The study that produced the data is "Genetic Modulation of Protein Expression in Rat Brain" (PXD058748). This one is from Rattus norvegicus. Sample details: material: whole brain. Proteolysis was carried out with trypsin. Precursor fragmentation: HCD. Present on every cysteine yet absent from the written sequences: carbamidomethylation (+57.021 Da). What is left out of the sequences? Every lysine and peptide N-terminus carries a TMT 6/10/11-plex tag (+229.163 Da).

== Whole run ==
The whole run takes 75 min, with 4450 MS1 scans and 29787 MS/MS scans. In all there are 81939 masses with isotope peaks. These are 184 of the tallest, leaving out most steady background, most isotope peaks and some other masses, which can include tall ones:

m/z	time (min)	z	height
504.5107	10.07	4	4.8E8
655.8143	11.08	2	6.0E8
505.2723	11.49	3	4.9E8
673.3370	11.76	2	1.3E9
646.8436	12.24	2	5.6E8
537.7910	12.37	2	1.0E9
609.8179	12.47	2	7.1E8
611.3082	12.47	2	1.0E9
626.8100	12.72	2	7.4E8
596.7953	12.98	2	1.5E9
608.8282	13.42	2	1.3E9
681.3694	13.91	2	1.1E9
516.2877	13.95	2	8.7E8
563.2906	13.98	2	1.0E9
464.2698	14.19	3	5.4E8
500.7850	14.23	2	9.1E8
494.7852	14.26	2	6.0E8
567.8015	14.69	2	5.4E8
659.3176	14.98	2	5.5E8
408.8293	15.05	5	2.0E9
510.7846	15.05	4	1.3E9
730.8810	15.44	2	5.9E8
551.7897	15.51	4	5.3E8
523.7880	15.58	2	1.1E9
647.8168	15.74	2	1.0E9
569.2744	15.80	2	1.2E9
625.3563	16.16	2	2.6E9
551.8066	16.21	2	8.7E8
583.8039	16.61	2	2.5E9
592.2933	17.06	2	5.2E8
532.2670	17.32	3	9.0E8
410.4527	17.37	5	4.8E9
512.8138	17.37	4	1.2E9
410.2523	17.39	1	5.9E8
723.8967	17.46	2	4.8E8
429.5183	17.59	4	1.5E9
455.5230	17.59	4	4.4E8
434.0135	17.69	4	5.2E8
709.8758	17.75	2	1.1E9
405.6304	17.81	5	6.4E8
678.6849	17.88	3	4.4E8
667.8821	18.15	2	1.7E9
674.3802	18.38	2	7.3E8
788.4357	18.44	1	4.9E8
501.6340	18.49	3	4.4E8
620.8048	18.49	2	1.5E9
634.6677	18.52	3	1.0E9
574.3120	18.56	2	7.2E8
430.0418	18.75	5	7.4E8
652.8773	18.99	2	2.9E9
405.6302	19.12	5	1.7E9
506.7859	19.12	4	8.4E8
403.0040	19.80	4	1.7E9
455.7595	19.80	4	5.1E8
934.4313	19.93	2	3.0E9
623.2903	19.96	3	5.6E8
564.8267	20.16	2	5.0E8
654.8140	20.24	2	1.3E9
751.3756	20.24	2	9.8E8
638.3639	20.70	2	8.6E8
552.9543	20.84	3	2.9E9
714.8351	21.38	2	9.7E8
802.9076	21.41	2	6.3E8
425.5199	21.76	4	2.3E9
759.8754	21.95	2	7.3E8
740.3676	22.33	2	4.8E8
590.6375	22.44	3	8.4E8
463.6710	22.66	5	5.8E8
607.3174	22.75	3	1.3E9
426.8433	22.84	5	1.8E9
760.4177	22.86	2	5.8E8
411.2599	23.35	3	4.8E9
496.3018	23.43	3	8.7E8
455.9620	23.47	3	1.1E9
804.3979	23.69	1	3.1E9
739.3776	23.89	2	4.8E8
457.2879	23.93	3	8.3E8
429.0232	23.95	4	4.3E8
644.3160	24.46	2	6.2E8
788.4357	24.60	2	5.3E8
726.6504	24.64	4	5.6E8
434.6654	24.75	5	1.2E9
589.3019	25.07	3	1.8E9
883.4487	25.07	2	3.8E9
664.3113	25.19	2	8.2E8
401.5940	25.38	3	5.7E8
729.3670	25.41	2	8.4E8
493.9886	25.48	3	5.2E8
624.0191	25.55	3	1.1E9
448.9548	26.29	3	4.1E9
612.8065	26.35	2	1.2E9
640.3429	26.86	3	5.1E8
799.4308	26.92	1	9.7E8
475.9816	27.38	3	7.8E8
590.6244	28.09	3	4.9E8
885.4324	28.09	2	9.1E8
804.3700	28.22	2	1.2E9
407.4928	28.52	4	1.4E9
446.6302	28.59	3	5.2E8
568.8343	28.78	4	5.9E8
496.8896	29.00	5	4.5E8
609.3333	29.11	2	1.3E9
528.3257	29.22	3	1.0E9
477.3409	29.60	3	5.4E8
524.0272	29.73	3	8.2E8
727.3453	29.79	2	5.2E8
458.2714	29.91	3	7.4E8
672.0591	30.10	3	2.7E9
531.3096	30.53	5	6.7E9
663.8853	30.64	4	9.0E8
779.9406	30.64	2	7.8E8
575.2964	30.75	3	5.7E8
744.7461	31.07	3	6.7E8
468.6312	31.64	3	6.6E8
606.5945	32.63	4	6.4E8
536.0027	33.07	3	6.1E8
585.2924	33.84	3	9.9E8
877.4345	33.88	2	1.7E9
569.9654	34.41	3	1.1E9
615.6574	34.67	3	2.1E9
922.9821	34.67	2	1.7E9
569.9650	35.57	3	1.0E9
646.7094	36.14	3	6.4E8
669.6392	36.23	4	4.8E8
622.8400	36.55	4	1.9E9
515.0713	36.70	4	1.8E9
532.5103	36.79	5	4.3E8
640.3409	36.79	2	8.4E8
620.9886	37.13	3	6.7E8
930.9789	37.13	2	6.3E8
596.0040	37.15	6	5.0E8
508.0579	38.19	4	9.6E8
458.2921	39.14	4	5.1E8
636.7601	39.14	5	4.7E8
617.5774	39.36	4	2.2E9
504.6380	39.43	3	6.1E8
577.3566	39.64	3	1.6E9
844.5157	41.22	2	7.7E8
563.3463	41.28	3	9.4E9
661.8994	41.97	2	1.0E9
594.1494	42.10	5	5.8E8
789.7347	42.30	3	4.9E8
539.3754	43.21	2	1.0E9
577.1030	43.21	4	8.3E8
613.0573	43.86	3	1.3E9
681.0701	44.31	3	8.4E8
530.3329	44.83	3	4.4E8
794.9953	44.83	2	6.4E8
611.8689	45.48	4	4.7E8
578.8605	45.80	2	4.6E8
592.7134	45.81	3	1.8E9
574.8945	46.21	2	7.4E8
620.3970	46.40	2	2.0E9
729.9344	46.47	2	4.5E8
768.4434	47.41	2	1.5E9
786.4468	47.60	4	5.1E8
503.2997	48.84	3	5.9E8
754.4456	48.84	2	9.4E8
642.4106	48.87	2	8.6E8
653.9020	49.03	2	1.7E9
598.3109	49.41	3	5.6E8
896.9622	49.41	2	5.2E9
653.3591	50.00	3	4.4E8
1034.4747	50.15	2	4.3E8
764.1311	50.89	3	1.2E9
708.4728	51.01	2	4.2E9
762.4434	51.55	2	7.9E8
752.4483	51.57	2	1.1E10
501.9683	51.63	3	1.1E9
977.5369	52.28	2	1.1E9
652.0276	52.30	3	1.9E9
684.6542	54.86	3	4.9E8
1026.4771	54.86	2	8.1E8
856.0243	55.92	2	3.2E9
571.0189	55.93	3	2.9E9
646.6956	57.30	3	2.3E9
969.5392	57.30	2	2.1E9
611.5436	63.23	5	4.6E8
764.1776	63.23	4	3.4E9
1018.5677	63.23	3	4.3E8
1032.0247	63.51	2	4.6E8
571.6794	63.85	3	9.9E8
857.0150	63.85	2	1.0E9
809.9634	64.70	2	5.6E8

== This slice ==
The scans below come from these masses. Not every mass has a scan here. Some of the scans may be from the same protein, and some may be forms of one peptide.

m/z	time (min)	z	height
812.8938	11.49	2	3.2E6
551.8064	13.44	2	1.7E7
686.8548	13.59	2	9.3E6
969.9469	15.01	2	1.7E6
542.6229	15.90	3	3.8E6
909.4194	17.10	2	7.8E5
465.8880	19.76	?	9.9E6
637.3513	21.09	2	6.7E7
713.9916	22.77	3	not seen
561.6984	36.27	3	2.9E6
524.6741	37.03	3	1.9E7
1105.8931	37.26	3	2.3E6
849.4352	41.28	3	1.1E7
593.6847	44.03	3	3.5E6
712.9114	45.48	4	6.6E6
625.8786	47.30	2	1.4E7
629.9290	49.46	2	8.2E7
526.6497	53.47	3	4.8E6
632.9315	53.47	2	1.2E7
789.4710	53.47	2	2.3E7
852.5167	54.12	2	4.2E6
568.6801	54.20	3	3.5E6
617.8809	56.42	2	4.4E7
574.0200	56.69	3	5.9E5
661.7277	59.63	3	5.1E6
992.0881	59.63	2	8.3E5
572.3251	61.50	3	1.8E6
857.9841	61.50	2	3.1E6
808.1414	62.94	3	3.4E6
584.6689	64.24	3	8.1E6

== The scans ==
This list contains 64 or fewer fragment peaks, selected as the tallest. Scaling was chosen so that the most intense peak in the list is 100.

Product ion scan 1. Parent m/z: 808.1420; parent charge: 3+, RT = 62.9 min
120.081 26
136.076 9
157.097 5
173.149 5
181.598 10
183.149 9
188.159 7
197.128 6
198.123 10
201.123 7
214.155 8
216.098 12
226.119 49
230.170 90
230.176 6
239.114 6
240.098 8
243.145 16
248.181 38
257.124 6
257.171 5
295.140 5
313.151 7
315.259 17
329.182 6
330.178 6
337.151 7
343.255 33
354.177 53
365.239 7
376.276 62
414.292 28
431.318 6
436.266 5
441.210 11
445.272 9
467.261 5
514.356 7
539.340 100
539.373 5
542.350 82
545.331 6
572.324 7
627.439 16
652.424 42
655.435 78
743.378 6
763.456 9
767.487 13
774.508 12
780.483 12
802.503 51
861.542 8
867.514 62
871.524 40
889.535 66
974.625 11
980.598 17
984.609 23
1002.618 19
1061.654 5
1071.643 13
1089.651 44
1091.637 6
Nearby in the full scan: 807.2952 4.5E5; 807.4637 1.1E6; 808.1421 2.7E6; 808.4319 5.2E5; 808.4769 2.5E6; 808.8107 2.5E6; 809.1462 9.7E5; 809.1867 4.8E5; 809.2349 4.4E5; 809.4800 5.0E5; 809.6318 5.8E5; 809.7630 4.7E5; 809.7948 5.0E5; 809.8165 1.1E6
Possible identities:
  IAQLFSISPQQISQIYK: 0.99
From: RCG50655 (Tfcp2, A6KCK2)
Assignments: 376.276 [y1] | 539.340 [y2] | 652.424 [y3] | 780.483 [y4] | 867.514 [y5] | 980.598 [y6] | 343.255 [b1] | 414.292 [b2] | 542.350 [b3] | 655.435 [b4] | 802.503 [b5] | 889.535 [b6] | 1002.618 [b7] | 1089.651 [b8] | 763.456 [y4-NH3] | 1091.637 [y7-NH3] | 871.524 [b6-H2O] | 984.609 [b7-H2O] | 1071.643 [b8-H2O] | 315.259 [a1] | 514.356 [a3] | 627.439 [a4] | 774.508 [a5] | 861.542 [a6] | 974.625 [a7] | 1061.654 [a8] | 198.123 [PQ-CO internal] | 201.123 [SI internal] | 216.098 [SQ internal] | 226.119 [PQ internal] | 257.124 [QQ internal] | 295.140 [SPQ-H2O internal] | 313.151 [SPQ internal] | 329.182 [QIS internal] | 354.177 [PQQ internal] | 441.210 [SPQQ internal] | 467.261 [PQQI internal] | 120.081 [immonium F] | 136.076 [immonium Y] | 230.170 [whole tag]

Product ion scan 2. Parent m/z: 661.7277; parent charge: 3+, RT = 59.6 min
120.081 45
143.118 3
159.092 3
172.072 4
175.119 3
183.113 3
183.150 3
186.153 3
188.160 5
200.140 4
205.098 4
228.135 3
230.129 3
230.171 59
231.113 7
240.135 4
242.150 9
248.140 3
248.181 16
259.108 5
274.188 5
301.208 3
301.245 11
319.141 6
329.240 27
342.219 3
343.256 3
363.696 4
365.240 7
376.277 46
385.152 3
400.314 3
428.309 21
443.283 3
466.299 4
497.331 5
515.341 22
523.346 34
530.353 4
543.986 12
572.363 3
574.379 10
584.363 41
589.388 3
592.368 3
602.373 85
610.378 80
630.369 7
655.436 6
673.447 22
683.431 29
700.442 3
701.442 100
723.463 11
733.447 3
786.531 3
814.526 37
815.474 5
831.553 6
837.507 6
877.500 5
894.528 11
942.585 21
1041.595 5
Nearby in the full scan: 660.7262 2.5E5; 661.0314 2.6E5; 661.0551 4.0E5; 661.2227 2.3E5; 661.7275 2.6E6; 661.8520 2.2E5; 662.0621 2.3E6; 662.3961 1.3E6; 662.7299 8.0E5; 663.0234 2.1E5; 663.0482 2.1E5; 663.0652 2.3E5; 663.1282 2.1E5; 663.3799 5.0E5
Possible identities:
  VVSSVLQFGNISFK: 0.99
From: Myosin-10 (Myh10, Q9JLT0)
Assignments: 376.277 [y1] | 523.346 [y2] | 610.378 [y3] | 723.463 [y4] | 837.507 [y5] | 894.528 [y6] | 1041.595 [y7] | 329.240 [b1] | 428.309 [b2] | 515.341 [b3] | 602.373 [b4] | 701.442 [b5] | 814.526 [b6] | 942.585 [b7] | 592.368 [y3-H2O] | 877.500 [y6-NH3] | 497.331 [b3-H2O] | 584.363 [b4-H2O] | 683.431 [b5-H2O] | 301.245 [a1] | 400.314 [a2] | 574.379 [a4] | 673.447 [a5] | 786.531 [a6] | 172.072 [GN internal] | 200.140 [NI-CO internal] | 205.098 [FG internal] | 228.135 [NI internal] | 242.150 [LQ internal] | 319.141 [FGN internal] | 120.081 [immonium F] | 230.171 [whole tag]

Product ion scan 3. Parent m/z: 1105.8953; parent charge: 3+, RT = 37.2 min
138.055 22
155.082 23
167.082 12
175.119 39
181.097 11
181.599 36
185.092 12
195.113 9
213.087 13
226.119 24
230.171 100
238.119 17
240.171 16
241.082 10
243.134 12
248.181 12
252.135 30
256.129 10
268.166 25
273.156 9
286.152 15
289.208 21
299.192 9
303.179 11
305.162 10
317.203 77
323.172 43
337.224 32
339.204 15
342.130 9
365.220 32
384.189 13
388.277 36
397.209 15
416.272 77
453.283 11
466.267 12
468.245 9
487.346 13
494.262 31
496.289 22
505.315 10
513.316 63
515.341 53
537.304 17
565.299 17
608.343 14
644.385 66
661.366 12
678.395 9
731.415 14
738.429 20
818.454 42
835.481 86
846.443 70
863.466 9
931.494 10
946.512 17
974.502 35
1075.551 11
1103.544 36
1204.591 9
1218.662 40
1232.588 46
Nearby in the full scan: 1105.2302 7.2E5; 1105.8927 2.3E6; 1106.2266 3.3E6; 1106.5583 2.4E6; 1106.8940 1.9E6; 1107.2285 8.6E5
Possible identities:
  SVVESDQEEPPGLEAAETPSAQPPQPLQR: 0.99
From: non-specific serine/threonine protein kinase (Wnk2, A0A0G2KAS8)
Assignments: 175.119 [y1] | 303.179 [y2] | 513.316 [y4] | 738.429 [y6] | 835.481 [y7] | 1218.662 [y11] | 317.203 [b1] | 416.272 [b2] | 515.341 [b3] | 644.385 [b4] | 731.415 [b5] | 846.443 [b6] | 974.502 [b7] | 1103.544 [b8] | 1232.588 [b9] | 286.152 [y2-NH3] | 496.289 [y4-NH3] | 818.454 [y7-NH3] | 946.512 [y8-NH3] | 289.208 [a1] | 388.277 [a2] | 487.346 [a3] | 1075.551 [a8] | 1204.591 [a9] | 155.082 [PG internal] | 167.082 [PS-H2O internal] | 185.092 [PS internal] | 195.113 [PP internal] | 226.119 [QP internal] | 238.119 [PSA-H2O internal] | 243.134 [LE internal] | 252.135 [PPG internal] | 256.129 [PSA internal] | 268.166 [PGL internal] | 323.172 [QPP internal] | 339.204 [QPL internal] | 365.220 [PPGL internal] | 384.189 [PSAQ internal] | 397.209 [PGLE internal] | 468.245 [PGLEA internal] | 494.262 [PPGLE internal] | 565.299 [PPGLEA internal] | 661.366 [PPQPLQ internal] | 230.171 [whole tag]

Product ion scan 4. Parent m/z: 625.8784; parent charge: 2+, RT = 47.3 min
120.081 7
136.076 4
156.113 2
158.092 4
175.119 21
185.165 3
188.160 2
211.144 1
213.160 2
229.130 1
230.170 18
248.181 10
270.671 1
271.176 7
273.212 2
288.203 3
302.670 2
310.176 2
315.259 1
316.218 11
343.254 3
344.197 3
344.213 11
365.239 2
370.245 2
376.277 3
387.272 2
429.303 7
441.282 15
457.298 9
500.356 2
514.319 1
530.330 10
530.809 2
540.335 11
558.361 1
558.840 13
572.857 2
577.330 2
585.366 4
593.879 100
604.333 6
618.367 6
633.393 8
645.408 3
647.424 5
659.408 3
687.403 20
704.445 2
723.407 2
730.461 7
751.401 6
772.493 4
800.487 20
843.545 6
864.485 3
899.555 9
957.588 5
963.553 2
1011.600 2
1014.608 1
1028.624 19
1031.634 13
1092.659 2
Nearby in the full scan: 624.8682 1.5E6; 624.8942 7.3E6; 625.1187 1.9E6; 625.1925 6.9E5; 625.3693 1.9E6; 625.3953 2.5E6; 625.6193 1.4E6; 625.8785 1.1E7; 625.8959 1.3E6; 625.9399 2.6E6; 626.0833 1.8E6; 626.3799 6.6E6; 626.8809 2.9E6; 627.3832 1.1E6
Possible identities:
  NLM(ox)FLVLR: 0.99
From: Asparagine--tRNA ligase, cytoplasmic (Nars1, F1LPV0)
Assignments: 175.119 [y1] | 288.203 [y2] | 387.272 [y3] | 500.356 [y4] | 647.424 [y5] | 344.213 [b1] | 457.298 [b2] | 604.333 [b3] | 751.401 [b4] | 864.485 [b5] | 963.553 [b6] | 158.092 [y1-NH3] | 271.176 [y2-NH3] | 370.245 [y3-NH3] | 730.461 [y6-CH4SO] | 843.545 [y7-CH4SO] | 540.335 [b3-CH4SO] | 687.403 [b4-CH4SO] | 800.487 [b5-CH4SO] | 899.555 [b6-CH4SO] | 316.218 [a1] | 429.303 [a2] | 723.407 [a4] | 593.879 [p-CH4SO^2] | 120.081 [immonium F] | 230.170 [whole tag]

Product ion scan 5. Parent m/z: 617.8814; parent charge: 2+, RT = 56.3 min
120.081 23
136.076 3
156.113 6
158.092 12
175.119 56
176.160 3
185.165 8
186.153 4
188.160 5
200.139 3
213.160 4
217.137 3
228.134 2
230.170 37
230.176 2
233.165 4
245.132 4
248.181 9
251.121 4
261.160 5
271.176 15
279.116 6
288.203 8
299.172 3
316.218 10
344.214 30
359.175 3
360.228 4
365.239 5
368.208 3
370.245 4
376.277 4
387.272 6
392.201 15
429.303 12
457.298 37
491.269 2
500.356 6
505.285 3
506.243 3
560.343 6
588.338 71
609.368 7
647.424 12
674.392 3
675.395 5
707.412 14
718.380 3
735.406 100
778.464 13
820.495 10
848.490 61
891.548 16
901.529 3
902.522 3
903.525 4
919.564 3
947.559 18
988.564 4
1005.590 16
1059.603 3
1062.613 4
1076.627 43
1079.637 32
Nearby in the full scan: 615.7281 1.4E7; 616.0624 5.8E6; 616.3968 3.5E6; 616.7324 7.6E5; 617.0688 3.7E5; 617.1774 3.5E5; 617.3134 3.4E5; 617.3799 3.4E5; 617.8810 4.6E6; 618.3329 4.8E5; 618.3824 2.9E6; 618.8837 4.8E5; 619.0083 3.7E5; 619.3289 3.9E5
Against scan 4, the neutral mass is about 15.99 Da lighter. The peaks in common include scan 4's b1, b2, y1, y2, y3, y4 and y5. Moved by the same mass: scan 4's b3 to 588.338, b4 to 735.406, b5 to 848.490, b6 to 947.559.
Possible identities:
  NLMFLVLR: 0.99
From: Asparagine--tRNA ligase, cytoplasmic (Nars1, F1LPV0)
Assignments: 175.119 [y1] | 288.203 [y2] | 387.272 [y3] | 500.356 [y4] | 647.424 [y5] | 778.464 [y6] | 891.548 [y7] | 344.214 [b1] | 457.298 [b2] | 588.338 [b3] | 735.406 [b4] | 848.490 [b5] | 947.559 [b6] | 158.092 [y1-NH3] | 271.176 [y2-NH3] | 370.245 [y3-NH3] | 718.380 [b4-NH3] | 316.218 [a1] | 429.303 [a2] | 560.343 [a3] | 707.412 [a4] | 820.495 [a5] | 919.564 [a6] | 609.368 [p-NH3^2] | 185.165 [LV-CO internal] | 213.160 [LV internal] | 217.137 [LM-CO internal] | 233.165 [FL-CO internal] | 245.132 [LM internal] | 251.121 [MF-CO internal] | 261.160 [FL internal] | 279.116 [MF internal] | 360.228 [FLV internal] | 392.201 [LMF internal] | 491.269 [MFLV internal] | 505.285 [LMFL internal] | 120.081 [immonium F] | 230.170 [whole tag]

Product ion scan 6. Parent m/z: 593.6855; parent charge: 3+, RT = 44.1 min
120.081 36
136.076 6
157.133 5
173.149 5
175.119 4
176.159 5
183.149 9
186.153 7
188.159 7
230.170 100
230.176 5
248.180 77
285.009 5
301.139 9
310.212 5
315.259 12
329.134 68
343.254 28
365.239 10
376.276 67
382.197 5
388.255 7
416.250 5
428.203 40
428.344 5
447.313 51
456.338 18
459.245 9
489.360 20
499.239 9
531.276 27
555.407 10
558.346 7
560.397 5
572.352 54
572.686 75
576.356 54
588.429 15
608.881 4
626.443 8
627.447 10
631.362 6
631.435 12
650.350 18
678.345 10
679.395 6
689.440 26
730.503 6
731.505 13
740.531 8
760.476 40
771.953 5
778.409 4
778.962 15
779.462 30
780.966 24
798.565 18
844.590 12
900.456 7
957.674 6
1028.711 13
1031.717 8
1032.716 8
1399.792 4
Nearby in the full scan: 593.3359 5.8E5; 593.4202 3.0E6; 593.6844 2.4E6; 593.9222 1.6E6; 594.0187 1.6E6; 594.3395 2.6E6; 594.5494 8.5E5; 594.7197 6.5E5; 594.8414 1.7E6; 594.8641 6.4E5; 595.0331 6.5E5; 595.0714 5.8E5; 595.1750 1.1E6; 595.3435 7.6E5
Possible identities:
  WDFM(ox)RPIVLK: 0.99
From: Cullin-5 (Cul5, Q9JJ31)
Assignments: 376.276 [y1] | 489.360 [y2] | 588.429 [y3] | 798.565 [y5] | 416.250 [b1] | 531.276 [b2] | 678.345 [b3] | 388.255 [a1] | 650.350 [a3] | 572.352 [p-CH4SO^3] | 120.081 [immonium F] | 230.170 [whole tag] | 572.686 [p-CH4SO^3 M+1]

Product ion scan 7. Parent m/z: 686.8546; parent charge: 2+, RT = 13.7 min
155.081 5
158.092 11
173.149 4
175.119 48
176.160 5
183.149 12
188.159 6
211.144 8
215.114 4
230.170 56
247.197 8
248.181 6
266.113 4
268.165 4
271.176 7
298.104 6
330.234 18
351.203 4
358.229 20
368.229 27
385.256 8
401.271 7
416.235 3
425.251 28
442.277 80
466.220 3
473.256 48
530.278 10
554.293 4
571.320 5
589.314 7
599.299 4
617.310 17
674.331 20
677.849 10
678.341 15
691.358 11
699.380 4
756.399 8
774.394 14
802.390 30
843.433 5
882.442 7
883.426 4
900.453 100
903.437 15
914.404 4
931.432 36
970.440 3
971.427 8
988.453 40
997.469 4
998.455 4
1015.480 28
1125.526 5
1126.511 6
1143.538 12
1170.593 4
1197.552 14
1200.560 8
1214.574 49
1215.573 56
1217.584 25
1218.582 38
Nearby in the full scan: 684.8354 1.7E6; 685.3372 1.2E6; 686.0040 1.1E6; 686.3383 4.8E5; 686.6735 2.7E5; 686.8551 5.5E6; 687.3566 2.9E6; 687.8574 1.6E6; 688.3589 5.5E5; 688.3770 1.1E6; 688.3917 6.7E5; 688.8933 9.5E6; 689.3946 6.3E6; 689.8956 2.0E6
Possible identities:
  QDGSGQEGPLR: 0.99
From: Serine/threonine-protein kinase LMTK2 (Lmtk2, D3ZBH5)
Assignments: 175.119 [y1] | 385.256 [y3] | 442.277 [y4] | 571.320 [y5] | 699.380 [y6] | 756.399 [y7] | 843.433 [y8] | 900.453 [y9] | 1015.480 [y10] | 358.229 [b1] | 473.256 [b2] | 530.278 [b3] | 617.310 [b4] | 674.331 [b5] | 802.390 [b6] | 931.432 [b7] | 988.453 [b8] | 158.092 [y1-NH3] | 271.176 [y2-NH3] | 368.229 [y3-NH3] | 425.251 [y4-NH3] | 554.293 [y5-NH3] | 882.442 [y9-H2O] | 883.426 [y9-NH3] | 997.469 [y10-H2O] | 998.455 [y10-NH3] | 599.299 [b4-H2O] | 914.404 [b7-NH3] | 970.440 [b8-H2O] | 971.427 [b8-NH3] | 330.234 [a1] | 589.314 [a4] | 774.394 [a6] | 903.437 [a7] | 677.849 [p-H2O^2] | 678.341 [p-NH3^2] | 155.081 [GP internal] | 183.149 [PL-CO internal] | 211.144 [PL internal] | 268.165 [GPL internal] | 230.170 [whole tag]

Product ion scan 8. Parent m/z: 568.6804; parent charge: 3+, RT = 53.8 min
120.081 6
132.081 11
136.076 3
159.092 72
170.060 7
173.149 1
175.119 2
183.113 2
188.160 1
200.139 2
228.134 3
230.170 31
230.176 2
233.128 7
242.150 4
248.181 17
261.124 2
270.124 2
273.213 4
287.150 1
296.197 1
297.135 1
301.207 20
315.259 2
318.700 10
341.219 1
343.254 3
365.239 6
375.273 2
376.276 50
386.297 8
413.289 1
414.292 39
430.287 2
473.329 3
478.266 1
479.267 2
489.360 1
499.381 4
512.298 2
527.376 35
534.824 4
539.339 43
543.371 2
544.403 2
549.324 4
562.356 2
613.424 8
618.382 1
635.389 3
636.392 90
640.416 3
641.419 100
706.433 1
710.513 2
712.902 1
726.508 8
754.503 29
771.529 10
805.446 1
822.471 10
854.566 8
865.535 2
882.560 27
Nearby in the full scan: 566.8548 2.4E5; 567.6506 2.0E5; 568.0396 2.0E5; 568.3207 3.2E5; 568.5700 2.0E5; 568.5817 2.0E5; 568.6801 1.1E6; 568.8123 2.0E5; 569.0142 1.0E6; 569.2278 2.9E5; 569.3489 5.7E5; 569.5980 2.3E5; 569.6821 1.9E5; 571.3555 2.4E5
Possible identities:
  AILNLQWPYK: 0.99
From: Integrin subunit alpha V (Itgav, F1LZX9)
Assignments: 376.276 [y1] | 539.339 [y2] | 636.392 [y3] | 318.700 [y3^2] | 822.471 [y4] | 301.207 [b1] | 414.292 [b2] | 527.376 [b3] | 641.419 [b4] | 754.503 [b5] | 882.560 [b6] | 618.382 [y3-H2O] | 805.446 [y4-NH3] | 865.535 [b6-NH3] | 273.213 [a1] | 386.297 [a2] | 499.381 [a3] | 613.424 [a4] | 726.508 [a5] | 854.566 [a6] | 200.139 [LN-CO internal] | 228.134 [LN internal] | 233.128 [PY-CO internal] | 242.150 [LQ internal] | 261.124 [PY internal] | 341.219 [ILN internal] | 136.076 [immonium Y] | 159.092 [immonium W] | 230.170 [whole tag]

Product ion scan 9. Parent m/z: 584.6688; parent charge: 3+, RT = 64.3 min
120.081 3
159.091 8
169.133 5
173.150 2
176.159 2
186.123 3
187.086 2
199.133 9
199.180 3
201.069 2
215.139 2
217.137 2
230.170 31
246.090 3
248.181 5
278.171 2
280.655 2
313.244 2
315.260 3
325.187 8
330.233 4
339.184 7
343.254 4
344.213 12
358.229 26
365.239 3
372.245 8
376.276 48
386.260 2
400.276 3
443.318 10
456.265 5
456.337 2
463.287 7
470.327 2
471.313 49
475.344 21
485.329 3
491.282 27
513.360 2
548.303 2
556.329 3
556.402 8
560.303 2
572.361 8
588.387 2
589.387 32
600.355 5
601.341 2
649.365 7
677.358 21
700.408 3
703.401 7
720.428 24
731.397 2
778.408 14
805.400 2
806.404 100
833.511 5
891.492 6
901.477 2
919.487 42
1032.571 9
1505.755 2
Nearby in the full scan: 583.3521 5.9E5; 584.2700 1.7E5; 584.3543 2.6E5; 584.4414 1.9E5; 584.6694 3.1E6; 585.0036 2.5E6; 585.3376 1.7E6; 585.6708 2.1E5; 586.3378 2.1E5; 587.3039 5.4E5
Possible identities:
  NFWELLMNVK: 0.99
From: Integral membrane protein 2C (Itm2c, Q5PQL7)
Assignments: 376.276 [y1] | 475.344 [y2] | 589.387 [y3] | 720.428 [y4] | 833.511 [y5] | 344.213 [b1] | 491.282 [b2] | 677.358 [b3] | 806.404 [b4] | 919.487 [b5] | 1032.571 [b6] | 572.361 [y3-NH3] | 703.401 [y4-NH3] | 901.477 [b5-H2O] | 463.287 [a2] | 649.365 [a3] | 778.408 [a4] | 891.492 [a5] | 246.090 [MN internal] | 120.081 [immonium F] | 159.091 [immonium W] | 230.170 [whole tag]

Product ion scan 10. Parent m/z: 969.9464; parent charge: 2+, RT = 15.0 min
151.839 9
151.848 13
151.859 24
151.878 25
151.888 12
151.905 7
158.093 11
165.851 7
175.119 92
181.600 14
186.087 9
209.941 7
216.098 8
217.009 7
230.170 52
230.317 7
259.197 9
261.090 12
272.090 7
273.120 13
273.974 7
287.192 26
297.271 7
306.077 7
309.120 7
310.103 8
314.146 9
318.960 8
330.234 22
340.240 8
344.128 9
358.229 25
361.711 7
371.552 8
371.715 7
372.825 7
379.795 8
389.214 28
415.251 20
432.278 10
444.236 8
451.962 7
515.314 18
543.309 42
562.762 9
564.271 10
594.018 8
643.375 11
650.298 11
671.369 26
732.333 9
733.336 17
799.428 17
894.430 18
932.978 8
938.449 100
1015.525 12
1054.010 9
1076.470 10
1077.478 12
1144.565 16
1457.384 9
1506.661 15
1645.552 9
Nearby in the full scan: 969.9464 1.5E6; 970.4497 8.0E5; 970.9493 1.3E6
Possible identities:
  GAGQQQSQEM(ox)MEVDR: 0.55
  GAGQQQSQEMM(ox)EVDR: 0.40
The peaks do not settle the modification site.
From: Protein phosphatase 1 regulatory subunit 7 (Ppp1r7, Q5HZV9)
Assignments under the best match: 175.119 [y1] | 389.214 [y3] | 287.192 [b1] | 358.229 [b2] | 415.251 [b3] | 543.309 [b4] | 671.369 [b5] | 799.428 [b6] | 158.093 [y1-NH3] | 273.120 [y2-NH3] | 732.333 [y6-CH4SO] | 1076.470 [y9-CH4SO] | 259.197 [a1] | 330.234 [a2] | 515.314 [a4] | 643.375 [a5] | 314.146 [GQQ internal] | 230.170 [whole tag] | 1077.478 [y9-CH4SO M+1]

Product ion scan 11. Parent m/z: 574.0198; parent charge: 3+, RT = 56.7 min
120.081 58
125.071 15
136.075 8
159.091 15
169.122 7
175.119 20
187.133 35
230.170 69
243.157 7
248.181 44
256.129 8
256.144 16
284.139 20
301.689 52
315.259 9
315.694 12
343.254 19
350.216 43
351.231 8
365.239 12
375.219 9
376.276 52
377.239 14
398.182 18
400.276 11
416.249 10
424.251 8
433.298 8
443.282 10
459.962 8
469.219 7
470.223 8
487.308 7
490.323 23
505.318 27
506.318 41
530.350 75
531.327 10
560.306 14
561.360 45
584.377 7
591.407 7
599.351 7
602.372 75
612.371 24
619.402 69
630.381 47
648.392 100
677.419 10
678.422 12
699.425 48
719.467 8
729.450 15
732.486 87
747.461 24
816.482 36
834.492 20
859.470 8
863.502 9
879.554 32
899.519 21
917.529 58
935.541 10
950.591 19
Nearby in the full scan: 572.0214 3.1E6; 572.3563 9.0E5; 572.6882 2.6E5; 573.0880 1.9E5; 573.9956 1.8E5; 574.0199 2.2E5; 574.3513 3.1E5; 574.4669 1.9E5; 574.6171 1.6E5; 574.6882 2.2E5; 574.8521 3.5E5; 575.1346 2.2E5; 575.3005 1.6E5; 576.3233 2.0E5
Possible identities:
  LYILFAAPPEK: 0.99
From: leucine--tRNA ligase (Lars2, A0A8I5ZU78)
Assignments: 376.276 [y1] | 505.318 [y2] | 602.372 [y3] | 301.689 [y3^2] | 699.425 [y4] | 350.216 [y4^2] | 343.254 [b1] | 506.318 [b2] | 619.402 [b3] | 732.486 [b4] | 879.554 [b5] | 950.591 [b6] | 487.308 [y2-H2O] | 315.259 [a1] | 591.407 [a3] | 120.081 [immonium F] | 136.075 [immonium Y] | 230.170 [whole tag]

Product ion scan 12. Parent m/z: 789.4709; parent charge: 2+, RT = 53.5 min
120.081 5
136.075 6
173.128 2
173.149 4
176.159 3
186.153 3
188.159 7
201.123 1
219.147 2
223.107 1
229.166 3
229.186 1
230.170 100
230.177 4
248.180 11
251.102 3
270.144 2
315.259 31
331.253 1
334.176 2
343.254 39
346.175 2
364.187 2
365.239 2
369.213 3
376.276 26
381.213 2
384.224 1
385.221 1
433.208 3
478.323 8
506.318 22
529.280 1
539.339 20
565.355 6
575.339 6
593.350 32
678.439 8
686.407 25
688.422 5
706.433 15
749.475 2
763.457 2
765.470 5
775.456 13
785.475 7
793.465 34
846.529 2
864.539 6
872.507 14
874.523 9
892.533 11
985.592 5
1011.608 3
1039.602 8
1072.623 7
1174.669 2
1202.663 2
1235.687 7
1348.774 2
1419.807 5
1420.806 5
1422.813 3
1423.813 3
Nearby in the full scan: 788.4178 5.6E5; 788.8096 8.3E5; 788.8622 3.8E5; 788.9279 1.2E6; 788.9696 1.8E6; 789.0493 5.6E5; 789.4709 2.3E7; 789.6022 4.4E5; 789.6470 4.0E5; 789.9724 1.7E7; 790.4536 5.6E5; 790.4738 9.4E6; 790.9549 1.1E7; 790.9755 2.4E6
Possible identities:
  LYSLSVFYK: 0.99
From: Synaptobrevin homolog YKT6 (Ykt6, Q5EGY4)
Assignments: 376.276 [y1] | 539.339 [y2] | 686.407 [y3] | 785.475 [y4] | 872.507 [y5] | 985.592 [y6] | 1072.623 [y7] | 1235.687 [y8] | 343.254 [b1] | 506.318 [b2] | 593.350 [b3] | 706.433 [b4] | 793.465 [b5] | 892.533 [b6] | 1039.602 [b7] | 1202.663 [b8] | 575.339 [b3-H2O] | 688.422 [b4-H2O] | 775.456 [b5-H2O] | 874.523 [b6-H2O] | 315.259 [a1] | 478.323 [a2] | 565.355 [a3] | 678.439 [a4] | 765.470 [a5] | 864.539 [a6] | 1011.608 [a7] | 1174.669 [a8] | 173.128 [SL-CO internal] | 201.123 [SL internal] | 223.107 [YS-CO internal] | 251.102 [YS internal] | 334.176 [SVF internal] | 346.175 [YSL-H2O internal] | 364.187 [YSL internal] | 120.081 [immonium F] | 136.075 [immonium Y] | 230.170 [whole tag]

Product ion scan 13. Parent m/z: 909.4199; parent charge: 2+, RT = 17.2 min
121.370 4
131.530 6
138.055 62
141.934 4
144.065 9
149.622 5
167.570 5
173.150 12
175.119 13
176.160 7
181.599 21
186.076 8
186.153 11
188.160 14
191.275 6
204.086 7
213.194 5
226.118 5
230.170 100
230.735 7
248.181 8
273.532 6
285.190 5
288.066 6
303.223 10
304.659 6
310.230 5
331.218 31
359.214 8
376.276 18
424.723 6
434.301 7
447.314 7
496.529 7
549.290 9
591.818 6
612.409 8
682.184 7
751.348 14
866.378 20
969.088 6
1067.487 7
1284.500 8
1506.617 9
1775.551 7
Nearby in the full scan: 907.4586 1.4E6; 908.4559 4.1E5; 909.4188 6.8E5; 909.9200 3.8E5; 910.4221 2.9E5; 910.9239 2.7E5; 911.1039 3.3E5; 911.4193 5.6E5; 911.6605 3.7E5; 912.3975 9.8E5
Possible identities:
  TMSSDDEECSAK: 0.99
From: Integrator complex subunit 10 (Ints10, A0ABK0M081)
Assignments: 376.276 [y1] | 447.314 [y2] | 1067.487 [y7] | 331.218 [b1] | 549.290 [b3] | 751.348 [b5] | 866.378 [b6] | 1284.500 [b9] | 303.223 [a1] | 230.170 [whole tag]

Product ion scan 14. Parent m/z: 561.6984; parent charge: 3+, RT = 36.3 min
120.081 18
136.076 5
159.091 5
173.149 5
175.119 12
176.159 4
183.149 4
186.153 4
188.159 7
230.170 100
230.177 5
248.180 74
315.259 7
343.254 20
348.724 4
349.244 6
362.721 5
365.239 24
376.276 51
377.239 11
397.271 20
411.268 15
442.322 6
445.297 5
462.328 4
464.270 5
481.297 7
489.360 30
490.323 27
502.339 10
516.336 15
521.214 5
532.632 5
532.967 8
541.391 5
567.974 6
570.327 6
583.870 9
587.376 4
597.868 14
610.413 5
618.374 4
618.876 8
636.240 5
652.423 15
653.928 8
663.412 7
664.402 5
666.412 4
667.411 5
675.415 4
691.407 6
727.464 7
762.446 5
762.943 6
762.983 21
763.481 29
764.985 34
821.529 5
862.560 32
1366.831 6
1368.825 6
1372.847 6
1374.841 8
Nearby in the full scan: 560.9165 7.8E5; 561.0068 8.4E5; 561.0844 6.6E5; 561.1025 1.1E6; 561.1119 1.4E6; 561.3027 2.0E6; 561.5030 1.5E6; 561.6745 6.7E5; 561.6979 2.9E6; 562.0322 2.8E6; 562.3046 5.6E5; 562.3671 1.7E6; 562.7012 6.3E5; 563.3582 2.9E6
Possible identities:
  FSKPLYLK: 0.99
From: LYR motif-containing protein 1 (Lyrm1, B2RYU8)
Assignments: 376.276 [y1] | 489.360 [y2] | 652.423 [y3] | 862.560 [y5] | 610.413 [y6^2] | 653.928 [y7^2] | 377.239 [b1] | 464.270 [b2] | 821.529 [b3] | 411.268 [b3^2] | 516.336 [b5^2] | 597.868 [b6^2] | 349.244 [a1] | 120.081 [immonium F] | 136.076 [immonium Y] | 230.170 [whole tag]

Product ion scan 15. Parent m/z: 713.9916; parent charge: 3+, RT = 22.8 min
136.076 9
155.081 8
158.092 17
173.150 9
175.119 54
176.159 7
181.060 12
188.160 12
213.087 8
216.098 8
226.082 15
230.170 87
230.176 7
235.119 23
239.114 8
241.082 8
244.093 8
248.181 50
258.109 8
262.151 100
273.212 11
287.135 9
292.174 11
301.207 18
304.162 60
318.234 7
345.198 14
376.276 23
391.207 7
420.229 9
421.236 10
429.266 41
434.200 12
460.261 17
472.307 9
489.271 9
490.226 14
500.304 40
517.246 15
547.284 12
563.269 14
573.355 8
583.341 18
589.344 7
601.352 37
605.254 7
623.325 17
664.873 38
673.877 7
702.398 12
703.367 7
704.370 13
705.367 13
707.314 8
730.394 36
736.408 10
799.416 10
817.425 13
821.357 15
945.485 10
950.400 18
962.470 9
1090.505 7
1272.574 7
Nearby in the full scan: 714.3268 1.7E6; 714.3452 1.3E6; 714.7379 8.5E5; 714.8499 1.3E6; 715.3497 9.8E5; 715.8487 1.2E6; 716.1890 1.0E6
Possible identities:
  AQATESQNMENCLGDSR: 0.99
From: LIM domain and actin-binding protein 1 (Lima1, F1LR10)
Assignments: 175.119 [y1] | 262.151 [y2] | 434.200 [y4] | 547.284 [y5] | 707.314 [y6] | 821.357 [y7] | 950.400 [y8] | 301.207 [b1] | 429.266 [b2] | 500.304 [b3] | 601.352 [b4] | 730.394 [b5] | 817.425 [b6] | 945.485 [b7] | 158.092 [y1-NH3] | 583.341 [b4-H2O] | 799.416 [b6-H2O] | 273.212 [a1] | 472.307 [a3] | 573.355 [a4] | 702.398 [a5] | 216.098 [SQ internal] | 226.082 [EN-H2O internal] | 244.093 [EN internal] | 230.170 [whole tag]

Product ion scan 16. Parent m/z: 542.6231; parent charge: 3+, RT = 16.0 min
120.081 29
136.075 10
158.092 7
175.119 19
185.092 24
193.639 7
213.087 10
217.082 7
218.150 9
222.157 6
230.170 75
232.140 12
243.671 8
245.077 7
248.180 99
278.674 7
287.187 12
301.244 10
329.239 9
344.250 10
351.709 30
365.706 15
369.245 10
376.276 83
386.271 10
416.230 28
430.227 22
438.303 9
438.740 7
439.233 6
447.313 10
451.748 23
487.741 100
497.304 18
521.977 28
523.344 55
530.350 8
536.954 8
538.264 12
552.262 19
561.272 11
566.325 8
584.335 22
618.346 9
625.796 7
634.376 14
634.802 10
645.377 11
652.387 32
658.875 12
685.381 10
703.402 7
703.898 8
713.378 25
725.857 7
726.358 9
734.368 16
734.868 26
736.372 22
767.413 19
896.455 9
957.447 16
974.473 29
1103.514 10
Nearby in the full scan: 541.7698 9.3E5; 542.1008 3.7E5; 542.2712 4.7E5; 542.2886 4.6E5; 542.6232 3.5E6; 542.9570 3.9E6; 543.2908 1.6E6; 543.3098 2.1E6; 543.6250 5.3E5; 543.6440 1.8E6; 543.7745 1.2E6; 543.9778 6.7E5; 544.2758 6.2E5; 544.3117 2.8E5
Possible identities:
  RQSEEDEFK: 0.99
From: Paralemmin A kinase anchor protein (Pakap, A0A8I6A5A3)
Assignments: 376.276 [y1] | 523.344 [y2] | 652.387 [y3] | 767.413 [y4] | 896.455 [y5] | 386.271 [b1] | 193.639 [b1^2] | 365.706 [b4^2] | 430.227 [b5^2] | 974.473 [b6] | 487.741 [b6^2] | 1103.514 [b7] | 552.262 [b7^2] | 625.796 [b8^2] | 634.376 [y3-H2O] | 497.304 [b2-NH3] | 584.335 [b3-NH3] | 713.378 [b4-NH3] | 957.447 [b6-NH3] | 217.082 [SE internal] | 245.077 [ED internal] | 120.081 [immonium F] | 230.170 [whole tag]

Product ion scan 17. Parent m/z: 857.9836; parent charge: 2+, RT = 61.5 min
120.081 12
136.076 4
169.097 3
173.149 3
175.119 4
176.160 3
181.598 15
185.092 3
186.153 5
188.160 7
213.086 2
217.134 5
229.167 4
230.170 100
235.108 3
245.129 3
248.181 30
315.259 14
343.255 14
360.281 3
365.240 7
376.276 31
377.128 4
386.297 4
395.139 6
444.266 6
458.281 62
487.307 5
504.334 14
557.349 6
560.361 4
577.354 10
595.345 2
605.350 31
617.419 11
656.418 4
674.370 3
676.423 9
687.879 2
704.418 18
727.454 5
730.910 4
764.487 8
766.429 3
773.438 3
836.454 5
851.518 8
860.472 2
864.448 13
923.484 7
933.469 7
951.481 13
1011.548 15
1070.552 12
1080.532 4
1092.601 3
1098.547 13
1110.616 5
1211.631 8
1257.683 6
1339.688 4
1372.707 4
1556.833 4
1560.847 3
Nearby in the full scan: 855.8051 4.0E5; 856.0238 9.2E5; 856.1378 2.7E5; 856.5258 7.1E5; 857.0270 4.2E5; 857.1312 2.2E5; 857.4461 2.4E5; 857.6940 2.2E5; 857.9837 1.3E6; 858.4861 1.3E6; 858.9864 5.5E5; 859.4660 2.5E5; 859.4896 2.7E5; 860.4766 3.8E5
Possible identities:
  LDFVCSFLQK: 0.99
From: Nuclear mitotic apparatus protein 1 (Numa1, F1LW91)
Assignments: 376.276 [y1] | 504.334 [y2] | 617.419 [y3] | 764.487 [y4] | 851.518 [y5] | 1011.548 [y6] | 1110.616 [y7] | 1257.683 [y8] | 1372.707 [y9] | 343.255 [b1] | 458.281 [b2] | 605.350 [b3] | 704.418 [b4] | 864.448 [b5] | 951.481 [b6] | 1098.547 [b7] | 1211.631 [b8] | 1339.688 [b9] | 487.307 [y2-NH3] | 1092.601 [y7-H2O] | 933.469 [b6-H2O] | 1080.532 [b7-H2O] | 315.259 [a1] | 577.354 [a3] | 676.423 [a4] | 836.454 [a5] | 923.484 [a6] | 1070.552 [a7] | 235.108 [SF internal] | 377.128 [CSF-H2O internal] | 395.139 [CSF internal] | 120.081 [immonium F] | 230.170 [whole tag]

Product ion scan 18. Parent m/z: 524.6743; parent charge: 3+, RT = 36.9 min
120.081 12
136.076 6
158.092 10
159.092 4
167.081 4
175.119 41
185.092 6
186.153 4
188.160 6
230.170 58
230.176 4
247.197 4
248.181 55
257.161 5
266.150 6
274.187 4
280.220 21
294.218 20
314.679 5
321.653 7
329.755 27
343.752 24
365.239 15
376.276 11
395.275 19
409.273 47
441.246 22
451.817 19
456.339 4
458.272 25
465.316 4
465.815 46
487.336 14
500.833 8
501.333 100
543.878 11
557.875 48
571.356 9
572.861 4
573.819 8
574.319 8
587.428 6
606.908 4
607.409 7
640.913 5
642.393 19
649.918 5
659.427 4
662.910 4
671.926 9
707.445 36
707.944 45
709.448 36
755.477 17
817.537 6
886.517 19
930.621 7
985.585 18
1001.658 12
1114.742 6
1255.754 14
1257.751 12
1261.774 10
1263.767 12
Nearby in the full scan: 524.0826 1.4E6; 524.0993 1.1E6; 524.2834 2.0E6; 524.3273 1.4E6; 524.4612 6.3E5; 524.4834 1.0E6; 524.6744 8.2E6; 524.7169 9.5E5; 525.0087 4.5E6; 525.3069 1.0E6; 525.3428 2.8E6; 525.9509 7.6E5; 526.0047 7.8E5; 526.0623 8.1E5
Possible identities:
  KVMLALPSVR: 0.99
From: Protein phosphatase 1 regulatory subunit 7 (Ppp1r7, Q5HZV9)
Assignments: 175.119 [y1] | 274.187 [y2] | 458.272 [y4] | 571.356 [y5] | 642.393 [y6] | 755.477 [y7] | 886.517 [y8] | 985.585 [y9] | 587.428 [b1] | 294.218 [b1^2] | 343.752 [b2^2] | 817.537 [b3] | 409.273 [b3^2] | 930.621 [b4] | 465.815 [b4^2] | 1001.658 [b5] | 501.333 [b5^2] | 1114.742 [b6] | 557.875 [b6^2] | 649.918 [b8^2] | 158.092 [y1-NH3] | 257.161 [y2-NH3] | 441.246 [y4-NH3] | 640.913 [b8-H2O^2] | 167.081 [PS-H2O internal] | 185.092 [PS internal] | 230.170 [whole tag]

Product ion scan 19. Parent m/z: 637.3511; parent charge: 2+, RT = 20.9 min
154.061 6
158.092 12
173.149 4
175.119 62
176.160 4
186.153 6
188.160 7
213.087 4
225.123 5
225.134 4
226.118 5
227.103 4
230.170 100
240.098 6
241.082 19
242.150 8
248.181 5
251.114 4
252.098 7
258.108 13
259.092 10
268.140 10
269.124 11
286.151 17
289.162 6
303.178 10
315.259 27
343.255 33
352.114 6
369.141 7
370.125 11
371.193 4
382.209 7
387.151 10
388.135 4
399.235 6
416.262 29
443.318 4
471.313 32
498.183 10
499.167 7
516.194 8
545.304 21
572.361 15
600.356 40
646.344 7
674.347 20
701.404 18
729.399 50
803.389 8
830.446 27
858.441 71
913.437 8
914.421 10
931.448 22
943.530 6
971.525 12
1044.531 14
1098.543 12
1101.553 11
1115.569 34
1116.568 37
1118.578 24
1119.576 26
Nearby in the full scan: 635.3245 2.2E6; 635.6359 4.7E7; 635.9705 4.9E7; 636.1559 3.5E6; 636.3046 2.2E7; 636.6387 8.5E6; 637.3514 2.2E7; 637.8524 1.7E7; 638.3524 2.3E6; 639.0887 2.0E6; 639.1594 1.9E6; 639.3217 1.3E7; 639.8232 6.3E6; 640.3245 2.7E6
Possible identities:
  IQEEELQR: 0.99
From: StAR-related lipid transfer protein 7, mitochondrial (Stard7, A0A8I6ATX5)
Assignments: 175.119 [y1] | 303.178 [y2] | 416.262 [y3] | 545.304 [y4] | 674.347 [y5] | 803.389 [y6] | 931.448 [y7] | 343.255 [b1] | 471.313 [b2] | 600.356 [b3] | 729.399 [b4] | 858.441 [b5] | 971.525 [b6] | 158.092 [y1-NH3] | 286.151 [y2-NH3] | 399.235 [y3-NH3] | 913.437 [y7-H2O] | 914.421 [y7-NH3] | 315.259 [a1] | 443.318 [a2] | 572.361 [a3] | 701.404 [a4] | 830.446 [a5] | 943.530 [a6] | 240.098 [QE-H2O internal] | 241.082 [EE-H2O internal] | 242.150 [LQ internal] | 258.108 [QE internal] | 259.092 [EE internal] | 369.141 [QEE-H2O internal] | 370.125 [EEE-H2O internal] | 371.193 [ELQ internal] | 387.151 [QEE internal] | 388.135 [EEE internal] | 516.194 [QEEE internal] | 230.170 [whole tag]

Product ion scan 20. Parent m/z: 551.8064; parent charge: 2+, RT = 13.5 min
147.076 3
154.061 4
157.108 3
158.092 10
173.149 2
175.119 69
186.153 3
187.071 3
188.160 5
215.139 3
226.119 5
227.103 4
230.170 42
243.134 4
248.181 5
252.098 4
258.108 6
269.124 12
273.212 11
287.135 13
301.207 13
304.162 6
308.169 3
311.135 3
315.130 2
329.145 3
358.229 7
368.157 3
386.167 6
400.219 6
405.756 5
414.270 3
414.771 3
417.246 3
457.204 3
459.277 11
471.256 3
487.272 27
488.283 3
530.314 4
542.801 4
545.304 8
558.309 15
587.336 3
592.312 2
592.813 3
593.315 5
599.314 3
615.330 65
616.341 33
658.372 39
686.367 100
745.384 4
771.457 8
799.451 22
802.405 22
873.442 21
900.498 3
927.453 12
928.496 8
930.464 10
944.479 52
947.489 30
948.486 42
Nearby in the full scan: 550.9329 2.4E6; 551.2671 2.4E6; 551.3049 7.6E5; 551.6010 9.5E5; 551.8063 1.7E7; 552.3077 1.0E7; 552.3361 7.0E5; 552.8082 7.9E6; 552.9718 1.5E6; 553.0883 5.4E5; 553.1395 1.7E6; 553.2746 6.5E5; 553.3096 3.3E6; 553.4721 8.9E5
Possible identities:
  AGEAGAIER: 0.99
From: Chaperone Ric-8B (Ric8b, Q80ZG0)
Assignments: 175.119 [y1] | 304.162 [y2] | 417.246 [y3] | 488.283 [y4] | 545.304 [y5] | 616.341 [y6] | 745.384 [y7] | 802.405 [y8] | 301.207 [b1] | 358.229 [b2] | 487.272 [b3] | 558.309 [b4] | 615.330 [b5] | 686.367 [b6] | 799.451 [b7] | 928.496 [b8] | 157.108 [y1-H2O] | 158.092 [y1-NH3] | 287.135 [y2-NH3] | 400.219 [y3-NH3] | 471.256 [y4-NH3] | 599.314 [y6-NH3] | 273.212 [a1] | 459.277 [a3] | 530.314 [a4] | 587.336 [a5] | 658.372 [a6] | 771.457 [a7] | 900.498 [a8] | 542.801 [p-H2O^2] | 187.071 [GE internal] | 215.139 [IE-CO internal] | 243.134 [IE internal] | 258.108 [GEA internal] | 315.130 [GEAG internal] | 329.145 [EAGA internal] | 230.170 [whole tag]

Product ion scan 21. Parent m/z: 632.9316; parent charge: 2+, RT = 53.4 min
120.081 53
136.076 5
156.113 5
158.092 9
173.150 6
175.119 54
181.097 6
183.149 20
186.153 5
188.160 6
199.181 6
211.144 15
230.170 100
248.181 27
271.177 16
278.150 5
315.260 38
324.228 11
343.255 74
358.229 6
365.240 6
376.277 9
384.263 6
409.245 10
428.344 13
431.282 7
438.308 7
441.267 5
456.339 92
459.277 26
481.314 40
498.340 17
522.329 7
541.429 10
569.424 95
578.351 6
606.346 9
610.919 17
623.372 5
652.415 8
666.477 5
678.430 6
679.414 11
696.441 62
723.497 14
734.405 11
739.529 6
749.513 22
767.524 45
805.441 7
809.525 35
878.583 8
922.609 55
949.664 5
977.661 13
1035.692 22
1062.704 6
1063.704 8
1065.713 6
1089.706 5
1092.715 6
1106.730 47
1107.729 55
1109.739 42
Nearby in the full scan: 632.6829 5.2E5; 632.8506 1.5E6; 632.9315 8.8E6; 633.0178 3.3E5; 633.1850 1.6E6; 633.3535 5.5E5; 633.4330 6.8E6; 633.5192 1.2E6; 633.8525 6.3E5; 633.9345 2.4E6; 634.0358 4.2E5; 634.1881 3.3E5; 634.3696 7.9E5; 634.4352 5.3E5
Possible identities:
  LLLPTPLLR: 0.99
From: Phospholipid phosphatase related 2 (Plppr2, F1LR33)
Assignments: 175.119 [y1] | 498.340 [y4] | 696.441 [y6] | 809.525 [y7] | 922.609 [y8] | 343.255 [b1] | 456.339 [b2] | 569.424 [b3] | 666.477 [b4] | 767.524 [b5] | 977.661 [b7] | 158.092 [y1-NH3] | 271.177 [y2-NH3] | 384.263 [y3-NH3] | 481.314 [y4-NH3] | 678.430 [y6-H2O] | 679.414 [y6-NH3] | 749.513 [b5-H2O] | 315.260 [a1] | 428.344 [a2] | 541.429 [a3] | 739.529 [a5] | 949.664 [a7] | 183.149 [LP-CO internal] | 211.144 [LP internal] | 324.228 [LLP internal] | 409.245 [LPTP internal] | 522.329 [PTPLL internal] | 230.170 [whole tag]

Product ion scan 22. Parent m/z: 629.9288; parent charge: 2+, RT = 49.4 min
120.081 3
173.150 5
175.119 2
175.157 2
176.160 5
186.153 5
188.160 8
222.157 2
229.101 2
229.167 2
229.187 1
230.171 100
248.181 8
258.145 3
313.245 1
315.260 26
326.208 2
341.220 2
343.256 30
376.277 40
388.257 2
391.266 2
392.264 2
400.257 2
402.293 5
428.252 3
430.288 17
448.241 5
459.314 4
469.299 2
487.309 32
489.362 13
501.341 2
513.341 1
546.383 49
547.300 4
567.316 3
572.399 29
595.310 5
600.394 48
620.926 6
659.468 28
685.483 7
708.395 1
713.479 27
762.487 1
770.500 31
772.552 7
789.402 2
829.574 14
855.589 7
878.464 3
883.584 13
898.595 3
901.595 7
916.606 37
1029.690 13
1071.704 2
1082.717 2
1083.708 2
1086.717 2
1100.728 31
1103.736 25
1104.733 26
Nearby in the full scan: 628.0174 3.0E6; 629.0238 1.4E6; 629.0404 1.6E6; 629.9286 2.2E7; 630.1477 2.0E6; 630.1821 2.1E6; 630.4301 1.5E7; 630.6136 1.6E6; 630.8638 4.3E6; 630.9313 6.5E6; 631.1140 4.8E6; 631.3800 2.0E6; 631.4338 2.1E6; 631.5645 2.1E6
Possible identities:
  LSGLLGLK: 0.99
From: ADP-ribosylation factor-like protein 6 (Arl6, A0ABK0LT77)
Assignments: 376.277 [y1] | 489.362 [y2] | 546.383 [y3] | 659.468 [y4] | 772.552 [y5] | 829.574 [y6] | 916.606 [y7] | 343.256 [b1] | 430.288 [b2] | 487.309 [b3] | 600.394 [b4] | 713.479 [b5] | 770.500 [b6] | 883.584 [b7] | 898.595 [y7-H2O] | 469.299 [b3-H2O] | 315.260 [a1] | 402.293 [a2] | 459.314 [a3] | 572.399 [a4] | 685.483 [a5] | 855.589 [a7] | 620.926 [p-H2O^2] | 258.145 [SGL internal] | 341.220 [GLLG internal] | 230.171 [whole tag]

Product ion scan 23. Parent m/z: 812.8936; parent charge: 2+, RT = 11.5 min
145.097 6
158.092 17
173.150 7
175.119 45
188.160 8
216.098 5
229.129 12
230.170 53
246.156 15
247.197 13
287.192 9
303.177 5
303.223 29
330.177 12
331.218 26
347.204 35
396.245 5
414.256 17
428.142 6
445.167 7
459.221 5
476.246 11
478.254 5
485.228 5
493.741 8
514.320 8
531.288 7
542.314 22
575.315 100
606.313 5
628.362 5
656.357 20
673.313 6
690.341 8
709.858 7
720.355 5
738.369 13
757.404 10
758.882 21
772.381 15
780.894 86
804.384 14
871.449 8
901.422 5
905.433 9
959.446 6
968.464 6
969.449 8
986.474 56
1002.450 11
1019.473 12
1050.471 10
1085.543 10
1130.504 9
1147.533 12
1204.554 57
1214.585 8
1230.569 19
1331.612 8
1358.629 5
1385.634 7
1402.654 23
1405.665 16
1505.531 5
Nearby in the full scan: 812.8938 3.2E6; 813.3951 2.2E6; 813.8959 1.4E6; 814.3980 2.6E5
Possible identities:
  TM(ox)QNTNDVETAR: 0.99
From: Catenin beta-1 (Ctnnb1, Q9WU82)
Assignments: 175.119 [y1] | 246.156 [y2] | 347.204 [y3] | 476.246 [y4] | 575.315 [y5] | 690.341 [y6] | 804.384 [y7] | 905.433 [y8] | 1019.473 [y9] | 1147.533 [y10] | 331.218 [b1] | 478.254 [b2] | 606.313 [b3] | 720.355 [b4] | 1050.471 [b7] | 158.092 [y1-NH3] | 229.129 [y2-NH3] | 330.177 [y3-NH3] | 459.221 [y4-NH3] | 673.313 [y6-NH3] | 1002.450 [y9-NH3] | 1130.504 [y10-NH3] | 1230.569 [y11-CH4SO] | 414.256 [b2-CH4SO] | 542.314 [b3-CH4SO] | 656.357 [b4-CH4SO] | 757.404 [b5-CH4SO] | 871.449 [b6-CH4SO] | 986.474 [b7-CH4SO] | 1085.543 [b8-CH4SO] | 1214.585 [b9-CH4SO] | 303.223 [a1] | 780.894 [p-CH4SO^2] | 216.098 [NT internal] | 445.167 [NTND internal] | 230.170 [whole tag]

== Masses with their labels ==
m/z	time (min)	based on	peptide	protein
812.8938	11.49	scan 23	TM(ox)QNTNDVETAR	Ctnnb1
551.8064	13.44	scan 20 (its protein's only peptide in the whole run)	AGEAGAIER	Ric8b (rests on one peptide)
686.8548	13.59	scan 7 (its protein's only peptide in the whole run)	QDGSGQEGPLR	Lmtk2 (rests on one peptide)
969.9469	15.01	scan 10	GAGQQQSQEM(ox)MEVDR (site uncertain)	Ppp1r7
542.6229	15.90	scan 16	RQSEEDEFK	Pakap
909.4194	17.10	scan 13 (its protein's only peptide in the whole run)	TMSSDDEECSAK	Ints10 (rests on one peptide)
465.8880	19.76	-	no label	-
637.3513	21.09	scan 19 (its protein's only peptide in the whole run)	IQEEELQR	Stard7 (rests on one peptide)
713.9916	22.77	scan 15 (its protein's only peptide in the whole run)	AQATESQNMENCLGDSR	Lima1 (rests on one peptide)
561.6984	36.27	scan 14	FSKPLYLK	Lyrm1
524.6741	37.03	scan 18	KVMLALPSVR	Ppp1r7
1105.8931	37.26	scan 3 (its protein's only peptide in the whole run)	SVVESDQEEPPGLEAAETPSAQPPQPLQR	Wnk2 (rests on one peptide)
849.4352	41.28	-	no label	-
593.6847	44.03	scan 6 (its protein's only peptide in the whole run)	WDFM(ox)RPIVLK	Cul5 (rests on one peptide)
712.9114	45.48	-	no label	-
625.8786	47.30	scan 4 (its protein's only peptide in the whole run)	NLM(ox)FLVLR	Nars1 (rests on one peptide)
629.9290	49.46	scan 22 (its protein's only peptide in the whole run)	LSGLLGLK	Arl6 (rests on one peptide)
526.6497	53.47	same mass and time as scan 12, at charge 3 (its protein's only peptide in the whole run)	LYSLSVFYK	Ykt6 (rests on one peptide)
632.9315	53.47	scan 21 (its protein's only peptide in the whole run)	LLLPTPLLR	Plppr2 (rests on one peptide)
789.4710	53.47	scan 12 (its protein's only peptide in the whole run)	LYSLSVFYK	Ykt6 (rests on one peptide)
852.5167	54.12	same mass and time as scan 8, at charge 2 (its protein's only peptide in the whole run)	AILNLQWPYK	Itgav (rests on one peptide)
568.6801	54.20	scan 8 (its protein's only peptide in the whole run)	AILNLQWPYK	Itgav (rests on one peptide)
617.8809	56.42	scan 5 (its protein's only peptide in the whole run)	NLMFLVLR	Nars1 (rests on one peptide)
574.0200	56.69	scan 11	LYILFAAPPEK	Lars2
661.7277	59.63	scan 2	VVSSVLQFGNISFK	Myh10
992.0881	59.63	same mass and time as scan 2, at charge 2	VVSSVLQFGNISFK	Myh10
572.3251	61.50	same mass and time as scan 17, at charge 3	LDFVCSFLQK	Numa1
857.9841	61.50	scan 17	LDFVCSFLQK	Numa1
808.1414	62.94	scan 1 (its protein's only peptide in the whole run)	IAQLFSISPQQISQIYK	Tfcp2 (rests on one peptide)
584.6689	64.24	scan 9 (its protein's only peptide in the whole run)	NFWELLMNVK	Itm2c (rests on one peptide)

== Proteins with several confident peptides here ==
- Scans 10 and 18: 2 peptides of Protein phosphatase 1 regulatory subunit 7 (Ppp1r7, Q5HZV9). These scans cover residues 6-20 and 342-351 of its 360 residues.